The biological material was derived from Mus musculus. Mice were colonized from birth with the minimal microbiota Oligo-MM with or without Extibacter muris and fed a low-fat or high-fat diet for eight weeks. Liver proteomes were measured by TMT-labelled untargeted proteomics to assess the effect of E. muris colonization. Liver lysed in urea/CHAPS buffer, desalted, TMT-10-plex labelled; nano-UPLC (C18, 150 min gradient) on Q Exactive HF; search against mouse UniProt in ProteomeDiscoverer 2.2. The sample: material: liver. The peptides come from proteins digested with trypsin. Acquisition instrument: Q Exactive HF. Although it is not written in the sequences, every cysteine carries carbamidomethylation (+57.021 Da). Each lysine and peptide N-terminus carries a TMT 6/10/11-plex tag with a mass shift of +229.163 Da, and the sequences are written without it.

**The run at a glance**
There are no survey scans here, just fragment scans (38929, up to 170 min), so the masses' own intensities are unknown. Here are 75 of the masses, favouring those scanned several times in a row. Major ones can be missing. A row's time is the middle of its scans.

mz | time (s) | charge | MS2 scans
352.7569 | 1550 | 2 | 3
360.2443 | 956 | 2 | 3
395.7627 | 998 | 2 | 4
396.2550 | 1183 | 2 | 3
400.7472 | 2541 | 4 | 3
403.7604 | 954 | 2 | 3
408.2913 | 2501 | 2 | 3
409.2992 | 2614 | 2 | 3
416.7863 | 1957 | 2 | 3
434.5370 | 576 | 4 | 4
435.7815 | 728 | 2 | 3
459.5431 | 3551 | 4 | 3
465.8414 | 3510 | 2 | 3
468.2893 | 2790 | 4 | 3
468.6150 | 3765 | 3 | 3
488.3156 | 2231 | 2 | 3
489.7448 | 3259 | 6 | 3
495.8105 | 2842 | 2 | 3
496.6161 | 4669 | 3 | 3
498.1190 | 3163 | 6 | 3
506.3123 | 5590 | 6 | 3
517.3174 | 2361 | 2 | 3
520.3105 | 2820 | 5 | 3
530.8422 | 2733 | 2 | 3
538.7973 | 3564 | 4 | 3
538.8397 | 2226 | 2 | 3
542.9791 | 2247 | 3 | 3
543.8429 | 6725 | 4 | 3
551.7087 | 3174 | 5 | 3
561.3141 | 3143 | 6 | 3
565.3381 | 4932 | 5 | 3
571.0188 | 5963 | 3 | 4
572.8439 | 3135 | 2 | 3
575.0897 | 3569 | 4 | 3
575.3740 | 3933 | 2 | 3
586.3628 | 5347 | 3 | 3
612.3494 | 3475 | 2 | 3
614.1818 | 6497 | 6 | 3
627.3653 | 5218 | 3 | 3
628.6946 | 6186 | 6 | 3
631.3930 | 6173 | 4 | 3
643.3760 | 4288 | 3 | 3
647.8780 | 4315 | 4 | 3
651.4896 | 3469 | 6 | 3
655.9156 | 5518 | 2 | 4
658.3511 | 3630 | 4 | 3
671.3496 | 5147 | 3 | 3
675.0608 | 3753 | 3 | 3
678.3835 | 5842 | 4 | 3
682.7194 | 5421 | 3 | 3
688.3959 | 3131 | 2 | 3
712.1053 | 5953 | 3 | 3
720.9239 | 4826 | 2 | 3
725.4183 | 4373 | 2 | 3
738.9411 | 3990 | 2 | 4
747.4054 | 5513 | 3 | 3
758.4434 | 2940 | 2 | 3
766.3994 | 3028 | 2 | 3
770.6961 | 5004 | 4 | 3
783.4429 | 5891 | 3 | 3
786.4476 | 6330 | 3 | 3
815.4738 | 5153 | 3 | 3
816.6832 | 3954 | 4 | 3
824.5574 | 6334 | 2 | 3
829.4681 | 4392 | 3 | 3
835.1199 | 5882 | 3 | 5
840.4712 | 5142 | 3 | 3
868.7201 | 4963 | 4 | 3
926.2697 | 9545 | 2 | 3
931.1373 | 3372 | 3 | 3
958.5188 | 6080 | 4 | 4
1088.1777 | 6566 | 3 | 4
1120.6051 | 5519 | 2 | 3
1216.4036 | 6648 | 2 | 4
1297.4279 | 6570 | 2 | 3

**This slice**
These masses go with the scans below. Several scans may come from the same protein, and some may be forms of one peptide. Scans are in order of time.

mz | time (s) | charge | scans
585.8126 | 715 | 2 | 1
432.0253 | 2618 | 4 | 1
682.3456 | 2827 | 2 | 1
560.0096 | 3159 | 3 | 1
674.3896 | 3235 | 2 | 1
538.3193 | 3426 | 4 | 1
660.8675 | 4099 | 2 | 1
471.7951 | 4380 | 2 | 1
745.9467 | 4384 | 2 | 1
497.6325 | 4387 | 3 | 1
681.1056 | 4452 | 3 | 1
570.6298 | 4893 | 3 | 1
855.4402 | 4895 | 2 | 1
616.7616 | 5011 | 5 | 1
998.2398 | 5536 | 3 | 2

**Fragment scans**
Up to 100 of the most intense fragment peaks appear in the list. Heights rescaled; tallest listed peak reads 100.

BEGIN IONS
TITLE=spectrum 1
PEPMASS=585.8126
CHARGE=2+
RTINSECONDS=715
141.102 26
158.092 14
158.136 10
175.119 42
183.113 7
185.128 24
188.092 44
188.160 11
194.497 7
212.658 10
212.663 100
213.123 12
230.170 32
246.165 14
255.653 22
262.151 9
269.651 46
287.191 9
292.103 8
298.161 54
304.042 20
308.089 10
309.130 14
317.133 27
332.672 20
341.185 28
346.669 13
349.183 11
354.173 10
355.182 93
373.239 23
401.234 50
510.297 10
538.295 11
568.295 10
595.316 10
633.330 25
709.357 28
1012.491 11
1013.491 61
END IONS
What each peak is: 175.119 y1 +R, 262.151 y2 +S, 349.183 y3 +S, 633.330 y6 +GNI, 287.191 b1 +G, 401.234 b2 +N, 538.295 b3 +H, 595.316 b4 +G, 298.161 b4++, 709.357 b5 +N, 355.182 b5++, 158.092 y1-NH3, 346.669 b5-NH3++, 373.239 a2, 510.297 a3, 309.130 internal NHG, 230.170 intact tag
Leading candidate: GNHGNISSR
Match probability: 99%

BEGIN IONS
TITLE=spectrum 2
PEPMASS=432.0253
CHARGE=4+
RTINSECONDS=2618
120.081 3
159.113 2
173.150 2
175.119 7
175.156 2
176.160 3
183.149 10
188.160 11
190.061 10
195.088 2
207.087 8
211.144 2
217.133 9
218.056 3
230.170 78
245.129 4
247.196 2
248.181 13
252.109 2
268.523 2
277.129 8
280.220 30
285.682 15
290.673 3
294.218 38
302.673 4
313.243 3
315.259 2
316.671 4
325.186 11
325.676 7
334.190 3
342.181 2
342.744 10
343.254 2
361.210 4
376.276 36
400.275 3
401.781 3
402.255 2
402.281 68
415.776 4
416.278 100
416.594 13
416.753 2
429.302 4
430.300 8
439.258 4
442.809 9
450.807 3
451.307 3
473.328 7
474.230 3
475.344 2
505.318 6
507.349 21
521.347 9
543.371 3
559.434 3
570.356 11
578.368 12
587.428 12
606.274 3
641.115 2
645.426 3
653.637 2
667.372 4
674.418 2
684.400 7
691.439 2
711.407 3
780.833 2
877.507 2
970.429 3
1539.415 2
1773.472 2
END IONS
What each peak is: 376.276 y1 +K, 570.356 y3 +HG, 285.682 y3++, 684.400 y4 +N, 587.428 b1 +K, 294.218 b1++, 342.744 b2++ +P, 416.278 b3++ +F, 521.347 b5++ +PI, 578.368 b6++ +N, 667.372 y4-NH3, 334.190 y4-NH3++, 877.507 y6-NH3, 439.258 y6-NH3++, 559.434 a1, 325.186 internal PIN, 342.181 internal PFP, 120.081 imm(F), 230.170 intact tag
Leading candidate: KPFPINHGK
Match probability: 99%

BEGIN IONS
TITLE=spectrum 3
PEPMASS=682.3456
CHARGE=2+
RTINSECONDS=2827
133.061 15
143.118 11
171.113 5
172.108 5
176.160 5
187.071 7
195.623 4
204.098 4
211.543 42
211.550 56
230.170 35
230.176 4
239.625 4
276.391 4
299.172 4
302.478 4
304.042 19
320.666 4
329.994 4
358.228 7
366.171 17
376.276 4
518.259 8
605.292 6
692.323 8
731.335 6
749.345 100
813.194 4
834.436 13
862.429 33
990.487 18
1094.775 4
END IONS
What each peak is: 133.061 y1 +N, 204.098 y2 +A, 358.228 b1 +Q, 518.259 b2 +C, 605.292 b3 +S, 692.323 b4 +S, 749.345 b5 +G, 862.429 b6 +L, 990.487 b7 +Q, 187.071 y2-NH3, 731.335 b5-H2O, 834.436 a6, 143.118 internal GL-CO, 171.113 internal GL, 299.172 internal GLQ, 230.170 intact tag
Leading candidate: QCSSGLQAVAN
Match probability: 99%

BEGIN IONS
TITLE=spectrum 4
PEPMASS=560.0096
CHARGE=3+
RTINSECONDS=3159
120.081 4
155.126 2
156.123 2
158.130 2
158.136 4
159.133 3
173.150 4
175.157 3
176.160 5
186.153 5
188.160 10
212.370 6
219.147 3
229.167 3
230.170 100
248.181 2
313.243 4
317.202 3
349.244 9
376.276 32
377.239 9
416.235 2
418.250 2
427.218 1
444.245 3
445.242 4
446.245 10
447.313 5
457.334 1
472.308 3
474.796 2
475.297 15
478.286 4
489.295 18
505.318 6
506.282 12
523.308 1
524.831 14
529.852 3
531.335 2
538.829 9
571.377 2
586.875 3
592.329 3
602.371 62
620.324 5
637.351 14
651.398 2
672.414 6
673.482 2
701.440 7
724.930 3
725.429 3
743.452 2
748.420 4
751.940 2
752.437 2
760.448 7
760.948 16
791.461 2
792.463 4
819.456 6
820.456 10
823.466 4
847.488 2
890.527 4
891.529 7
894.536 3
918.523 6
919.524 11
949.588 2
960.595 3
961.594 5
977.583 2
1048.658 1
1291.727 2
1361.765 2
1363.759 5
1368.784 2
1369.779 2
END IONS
What each peak is: 376.276 y1 +K, 505.318 y2 +E, 602.371 y3 +P, 701.440 y4 +V, 529.852 y5++ +K, 586.875 y6++ +N, 651.398 y7++ +E, 377.239 b1 +F, 506.282 b2 +E, 620.324 b3 +N, 977.583 b4 +K, 489.295 b4++, 538.829 b5++ +V, 349.244 a1, 478.286 a2, 592.329 a3, 949.588 a4, 571.377 internal NKV, 120.081 imm(F), 230.170 intact tag
Leading candidate: FENKVPEK
Match probability: 99%

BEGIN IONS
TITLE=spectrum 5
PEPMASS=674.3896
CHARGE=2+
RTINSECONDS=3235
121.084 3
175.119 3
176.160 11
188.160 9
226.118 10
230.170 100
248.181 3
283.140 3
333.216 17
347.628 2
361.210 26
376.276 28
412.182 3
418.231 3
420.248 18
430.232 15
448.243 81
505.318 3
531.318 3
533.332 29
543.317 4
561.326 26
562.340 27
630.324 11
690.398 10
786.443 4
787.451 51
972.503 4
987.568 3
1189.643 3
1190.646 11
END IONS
What each peak is: 376.276 y1 +K, 505.318 y2 +E, 562.340 y3 +G, 690.398 y4 +Q, 787.451 y5 +P, 987.568 y7 +SL, 361.210 b1 +M, 448.243 b2 +S, 561.326 b3 +L, 786.443 b5 +PQ, 972.503 b7 +GE, 430.232 b2-H2O, 543.317 b3-H2O, 333.216 a1, 420.248 a2, 533.332 a3, 226.118 internal PQ, 283.140 internal PQG, 412.182 internal PQGE, 230.170 intact tag
Leading candidate: MSLPQGEK
Match probability: 99%

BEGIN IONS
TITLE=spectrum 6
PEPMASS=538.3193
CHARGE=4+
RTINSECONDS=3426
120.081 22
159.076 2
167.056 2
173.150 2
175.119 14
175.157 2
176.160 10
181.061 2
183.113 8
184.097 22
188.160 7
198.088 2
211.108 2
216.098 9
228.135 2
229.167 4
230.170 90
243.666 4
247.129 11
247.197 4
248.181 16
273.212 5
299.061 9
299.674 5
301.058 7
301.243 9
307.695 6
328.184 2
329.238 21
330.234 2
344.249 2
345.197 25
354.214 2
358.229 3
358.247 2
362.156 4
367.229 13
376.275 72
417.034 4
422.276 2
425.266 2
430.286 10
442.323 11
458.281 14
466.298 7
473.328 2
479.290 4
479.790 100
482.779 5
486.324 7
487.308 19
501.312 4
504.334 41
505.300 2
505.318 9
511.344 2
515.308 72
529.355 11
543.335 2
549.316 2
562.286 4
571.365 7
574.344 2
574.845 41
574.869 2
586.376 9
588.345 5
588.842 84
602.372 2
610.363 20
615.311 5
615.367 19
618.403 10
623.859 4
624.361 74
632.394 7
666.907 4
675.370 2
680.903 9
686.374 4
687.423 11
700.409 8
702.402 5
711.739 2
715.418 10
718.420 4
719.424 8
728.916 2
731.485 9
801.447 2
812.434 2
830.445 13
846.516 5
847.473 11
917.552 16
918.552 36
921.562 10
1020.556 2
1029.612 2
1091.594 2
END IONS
What each peak is: 376.275 y1 +K, 504.334 y2 +Q, 632.394 y3 +Q, 719.424 y4 +S, 358.229 b1 +Q, 358.247 b2++ +K, 422.276 b3++ +Q, 479.790 b4++ +D, 1029.612 b5 +A, 515.308 b5++, 588.842 b6++ +F, 624.361 b7++ +A, 680.903 b8++ +L, 486.324 y2-H2O, 487.308 y2-NH3, 615.367 y3-NH3, 702.402 y4-NH3, 330.234 a1, 159.076 internal AS, 198.088 internal SQ-H2O, 216.098 internal SQ, 120.081 imm(F), 230.170 intact tag
Leading candidate: QKQDAFALASQQK
Match probability: 99%

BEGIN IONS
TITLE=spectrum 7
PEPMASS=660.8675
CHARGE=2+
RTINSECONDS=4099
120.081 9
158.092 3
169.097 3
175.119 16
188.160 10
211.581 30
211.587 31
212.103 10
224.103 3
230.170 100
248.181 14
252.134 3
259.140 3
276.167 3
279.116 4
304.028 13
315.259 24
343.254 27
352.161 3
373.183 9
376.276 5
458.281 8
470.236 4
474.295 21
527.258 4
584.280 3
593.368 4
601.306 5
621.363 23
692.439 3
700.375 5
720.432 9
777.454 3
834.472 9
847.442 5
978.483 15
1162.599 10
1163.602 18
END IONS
What each peak is: 175.119 y1 +R, 276.167 y2 +T, 601.306 y6, 700.375 y7 +V, 847.442 y8 +F, 978.483 y9 +M, 343.254 b1 +I, 474.295 b2 +M, 621.363 b3 +F, 720.432 b4 +V, 777.454 b5 +G, 834.472 b6 +G, 158.092 y1-NH3, 259.140 y2-NH3, 373.183 y3-NH3, 470.236 y4-NH3, 527.258 y5-NH3, 584.280 y6-NH3, 315.259 a1, 593.368 a3, 692.439 a4, 212.103 internal PN, 279.116 internal MF, 120.081 imm(F), 230.170 intact tag
Leading candidate: IMFVGGPNTR
Match probability: 99%

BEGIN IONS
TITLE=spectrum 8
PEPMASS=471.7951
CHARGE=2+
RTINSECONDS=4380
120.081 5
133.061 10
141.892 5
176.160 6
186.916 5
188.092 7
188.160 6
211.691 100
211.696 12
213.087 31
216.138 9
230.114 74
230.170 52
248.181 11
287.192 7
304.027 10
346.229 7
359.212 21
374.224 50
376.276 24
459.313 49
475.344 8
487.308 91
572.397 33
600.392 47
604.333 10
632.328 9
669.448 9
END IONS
What each peak is: 133.061 y1 +N, 230.114 y2 +P, 287.192 b1 +G, 374.224 b2 +S, 487.308 b3 +I, 600.392 b4 +L, 213.087 y2-NH3, 346.229 a2, 459.313 a3, 572.397 a4, 230.170 intact tag
Leading candidate: GSILIPN
Match probability: 99%

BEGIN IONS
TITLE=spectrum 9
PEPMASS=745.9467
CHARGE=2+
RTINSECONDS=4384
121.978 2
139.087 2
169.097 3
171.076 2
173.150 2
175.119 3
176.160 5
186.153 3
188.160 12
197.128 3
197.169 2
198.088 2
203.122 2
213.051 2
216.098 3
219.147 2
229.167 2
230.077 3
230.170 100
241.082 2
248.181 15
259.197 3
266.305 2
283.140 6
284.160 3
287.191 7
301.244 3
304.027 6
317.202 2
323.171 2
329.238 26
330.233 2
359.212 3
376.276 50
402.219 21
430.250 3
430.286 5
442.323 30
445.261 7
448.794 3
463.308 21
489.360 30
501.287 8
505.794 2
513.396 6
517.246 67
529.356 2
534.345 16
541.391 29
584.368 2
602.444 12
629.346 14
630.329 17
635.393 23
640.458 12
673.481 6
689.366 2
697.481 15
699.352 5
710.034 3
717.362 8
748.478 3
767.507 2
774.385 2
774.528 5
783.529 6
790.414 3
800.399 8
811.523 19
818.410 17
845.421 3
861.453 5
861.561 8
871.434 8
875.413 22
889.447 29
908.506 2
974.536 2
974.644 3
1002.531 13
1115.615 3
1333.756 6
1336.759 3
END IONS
What each peak is: 376.276 y1 +K, 489.360 y2 +L, 602.444 y3 +I, 673.481 y4 +A, 774.528 y5 +T, 861.561 y6 +S, 974.644 y7 +L, 287.191 b1 +G, 402.219 b2 +D, 517.246 b3 +D, 630.329 b4 +L, 717.362 b5 +S, 818.410 b6 +T, 889.447 b7 +A, 1002.531 b8 +I, 1115.615 b9 +L, 699.352 b5-H2O, 800.399 b6-H2O, 871.434 b7-H2O, 259.197 a1, 689.366 a5, 790.414 a6, 861.453 a7, 974.536 a8, 230.170 intact tag
Leading candidate: GDDLSTAILK
Match probability: 99%

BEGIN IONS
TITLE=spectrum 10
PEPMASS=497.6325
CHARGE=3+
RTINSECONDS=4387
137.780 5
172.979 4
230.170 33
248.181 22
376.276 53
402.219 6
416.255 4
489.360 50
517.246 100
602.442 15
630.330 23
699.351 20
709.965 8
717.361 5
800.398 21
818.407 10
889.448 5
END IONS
The same neutral mass as scan 9, at another charge and at about the same time. The peaks in common include scan 9's b3, b4, b5, b6, b7, y1, y2 and y3.
What each peak is: 376.276 y1 +K, 489.360 y2 +L, 602.442 y3 +I, 402.219 b2 +GD, 517.246 b3 +D, 630.330 b4 +L, 717.361 b5 +S, 818.407 b6 +T, 889.448 b7 +A, 699.351 b5-H2O, 800.398 b6-H2O, 230.170 intact tag
Leading candidate: GDDLSTAILK
Match probability: 99%

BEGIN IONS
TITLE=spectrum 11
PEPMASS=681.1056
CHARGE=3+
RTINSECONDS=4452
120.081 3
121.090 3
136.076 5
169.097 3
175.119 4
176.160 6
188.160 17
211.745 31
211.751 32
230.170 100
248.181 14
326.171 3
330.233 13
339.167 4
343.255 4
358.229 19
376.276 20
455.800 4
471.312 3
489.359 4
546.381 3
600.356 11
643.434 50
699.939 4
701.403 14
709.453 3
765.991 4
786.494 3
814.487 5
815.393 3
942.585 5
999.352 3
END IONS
What each peak is: 376.276 y1 +K, 489.359 y2 +L, 546.381 y3 +G, 643.434 y4 +P, 358.229 b1 +Q, 471.312 b2 +L, 600.356 b3 +E, 701.403 b4 +T, 814.487 b5 +I, 699.939 b8++ +LNK, 330.233 a1, 786.494 a5, 230.170 intact tag
Leading candidate: QLETILNKPGLK
Match probability: 99%

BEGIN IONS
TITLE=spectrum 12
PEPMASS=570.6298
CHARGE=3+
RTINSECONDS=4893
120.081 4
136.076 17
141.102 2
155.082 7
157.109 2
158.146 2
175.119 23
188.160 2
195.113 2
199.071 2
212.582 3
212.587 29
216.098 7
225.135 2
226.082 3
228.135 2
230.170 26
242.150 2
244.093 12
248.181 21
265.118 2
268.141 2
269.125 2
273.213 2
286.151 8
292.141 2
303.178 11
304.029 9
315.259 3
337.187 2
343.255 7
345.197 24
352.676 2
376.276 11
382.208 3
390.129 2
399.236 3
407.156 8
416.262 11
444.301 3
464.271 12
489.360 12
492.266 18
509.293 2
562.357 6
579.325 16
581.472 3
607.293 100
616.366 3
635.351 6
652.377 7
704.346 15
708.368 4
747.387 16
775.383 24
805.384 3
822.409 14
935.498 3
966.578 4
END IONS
What each peak is: 175.119 y1 +R, 303.178 y2 +Q, 416.262 y3 +L, 579.325 y4 +Y, 708.368 y5 +E, 822.409 y6 +N, 935.498 y7 +I, 345.197 b1 +D, 492.266 b2 +F, 607.293 b3 +D, 704.346 b4 +P, 775.383 b5 +A, 157.109 y1-H2O, 286.151 y2-NH3, 399.236 y3-NH3, 805.384 y6-NH3, 464.271 a2, 747.387 a5, 216.098 internal NE-CO, 226.082 internal NE-H2O, 228.135 internal IN, 242.150 internal LQ, 244.093 internal NE, 407.156 internal NEY, 120.081 imm(F), 136.076 imm(Y), 230.170 intact tag
Leading candidate: DFDPAINEYLQR
Match probability: 99%

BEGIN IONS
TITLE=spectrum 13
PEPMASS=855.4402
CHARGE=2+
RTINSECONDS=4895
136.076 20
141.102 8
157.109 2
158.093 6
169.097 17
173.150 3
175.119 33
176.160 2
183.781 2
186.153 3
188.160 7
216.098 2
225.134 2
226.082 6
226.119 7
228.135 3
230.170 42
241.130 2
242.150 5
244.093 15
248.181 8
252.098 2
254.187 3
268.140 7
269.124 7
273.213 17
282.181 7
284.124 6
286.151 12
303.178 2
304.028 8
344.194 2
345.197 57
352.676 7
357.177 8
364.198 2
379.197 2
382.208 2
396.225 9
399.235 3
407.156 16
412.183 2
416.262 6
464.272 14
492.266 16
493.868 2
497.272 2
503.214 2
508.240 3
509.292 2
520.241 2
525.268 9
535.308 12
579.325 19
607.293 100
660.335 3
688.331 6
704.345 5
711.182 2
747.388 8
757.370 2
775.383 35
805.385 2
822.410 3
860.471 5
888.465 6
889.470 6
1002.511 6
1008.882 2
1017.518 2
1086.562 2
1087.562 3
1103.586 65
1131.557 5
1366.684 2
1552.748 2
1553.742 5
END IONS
Same neutral mass as scan 12, at another charge and at about the same time. Shared peaks include scan 12's b3, b4, b5, y1, y2, y3, y4 and y6.
What each peak is: 175.119 y1 +R, 303.178 y2 +Q, 416.262 y3 +L, 579.325 y4 +Y, 822.410 y6 +NE, 1103.586 y9 +PAI, 345.197 b1 +D, 492.266 b2 +F, 607.293 b3 +D, 704.345 b4 +P, 775.383 b5 +A, 888.465 b6 +I, 1002.511 b7 +N, 1131.557 b8 +E, 157.109 y1-H2O, 158.093 y1-NH3, 286.151 y2-NH3, 399.235 y3-NH3, 805.385 y6-NH3, 1086.562 y9-NH3, 757.370 b5-H2O, 464.272 a2, 747.388 a5, 860.471 a6, 141.102 internal PA-CO, 169.097 internal PA, 216.098 internal NE-CO, 226.082 internal NE-H2O, 228.135 internal IN, 242.150 internal LQ, 244.093 internal NE, 282.181 internal PAI, 284.124 internal DPA, 357.177 internal INE, 396.225 internal PAIN, 407.156 internal NEY, 520.241 internal INEY, 525.268 internal PAINE, 688.331 internal PAINEY, 136.076 imm(Y), 230.170 intact tag, 889.470 b6 13C
Leading candidate: DFDPAINEYLQR
Match probability: 99%

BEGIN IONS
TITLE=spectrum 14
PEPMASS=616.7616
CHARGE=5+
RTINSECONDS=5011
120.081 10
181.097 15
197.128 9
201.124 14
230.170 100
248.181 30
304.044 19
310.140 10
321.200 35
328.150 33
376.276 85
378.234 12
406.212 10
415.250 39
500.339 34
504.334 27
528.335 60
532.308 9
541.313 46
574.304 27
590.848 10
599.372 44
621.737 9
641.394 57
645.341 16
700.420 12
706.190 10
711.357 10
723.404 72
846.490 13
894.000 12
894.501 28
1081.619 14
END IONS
What each peak is: 376.276 y1 +K, 504.334 y2 +Q, 641.394 y3 +H, 321.200 y3++, 1081.619 y7, 541.313 y7++, 590.848 y8++ +V, 415.250 b3 +AGG, 528.335 b4 +L, 599.372 b5 +A, 700.420 b6 +T, 723.404 b11++, 894.000 b14++ +ILD, 532.308 y7-H2O++, 500.339 a4, 197.128 internal VP, 310.140 internal PTE-H2O, 328.150 internal PTE, 645.341 internal GDKD, 230.170 intact tag
Leading candidate: AGGLATTGDKDILDIVPTEIHQK
Match probability: 90%

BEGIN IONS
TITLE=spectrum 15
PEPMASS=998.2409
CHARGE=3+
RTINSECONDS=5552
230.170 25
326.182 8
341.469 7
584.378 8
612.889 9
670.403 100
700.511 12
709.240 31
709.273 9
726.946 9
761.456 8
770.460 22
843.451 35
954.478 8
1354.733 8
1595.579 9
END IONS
What each peak is: 843.451 y9, 1354.733 y14, 700.511 b2 +LK, 584.378 b6++, 612.889 b7++ +G, 670.403 b8++ +D, 726.946 b9++ +I, 770.460 b10++ +S, 954.478 y10-NH3, 761.456 b10-H2O++, 230.170 intact tag
Leading candidate: LKPEQLGDISVGNVLQPGAGAIMAR
Match probability: 90%

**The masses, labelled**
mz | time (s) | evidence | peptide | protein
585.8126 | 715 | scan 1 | GNHGNISSR | Acaa1b
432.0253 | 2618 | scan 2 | KPFPINHGK | Uchl3 (or a close relative)
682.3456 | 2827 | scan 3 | QCSSGLQAVAN | Acaa1b (or a close relative)
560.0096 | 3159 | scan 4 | FENKVPEK | Cox7a2
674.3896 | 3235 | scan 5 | MSLPQGEK | Glul
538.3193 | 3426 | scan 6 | QKQDAFALASQQK | Acaa1b
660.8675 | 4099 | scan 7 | IMFVGGPNTR | Haao
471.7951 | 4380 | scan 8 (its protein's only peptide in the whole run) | GSILIPN | Cyp2d10 (rests on one peptide)
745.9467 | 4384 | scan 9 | GDDLSTAILK | Vcp
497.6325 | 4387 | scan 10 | GDDLSTAILK | Vcp
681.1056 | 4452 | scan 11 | QLETILNKPGLK | Akr1c14
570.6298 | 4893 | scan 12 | DFDPAINEYLQR | Fbp1
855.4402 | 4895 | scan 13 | DFDPAINEYLQR | Fbp1
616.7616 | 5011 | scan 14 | AGGLATTGDKDILDIVPTEIHQK | Fbp1
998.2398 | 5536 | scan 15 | LKPEQLGDISVGNVLQPGAGAIMAR | Acaa1b

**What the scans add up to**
- Scans 1, 3, 6 and 15: 4 peptides of 3-ketoacyl-CoA thiolase B, peroxisomal (Acaa1b, Q8VCH0). These scans cover residues 78-102, 122-132, 159-167 and 197-209 of its 424 residues. 1 of the peptides could also come from a close relative.
- Scans 12, 13 and 14: 2 peptides of Fructose-1,6-bisphosphatase 1 (Fbp1, Q9QXD6). These scans cover residues 219-230 and 292-314 of its 338 residues.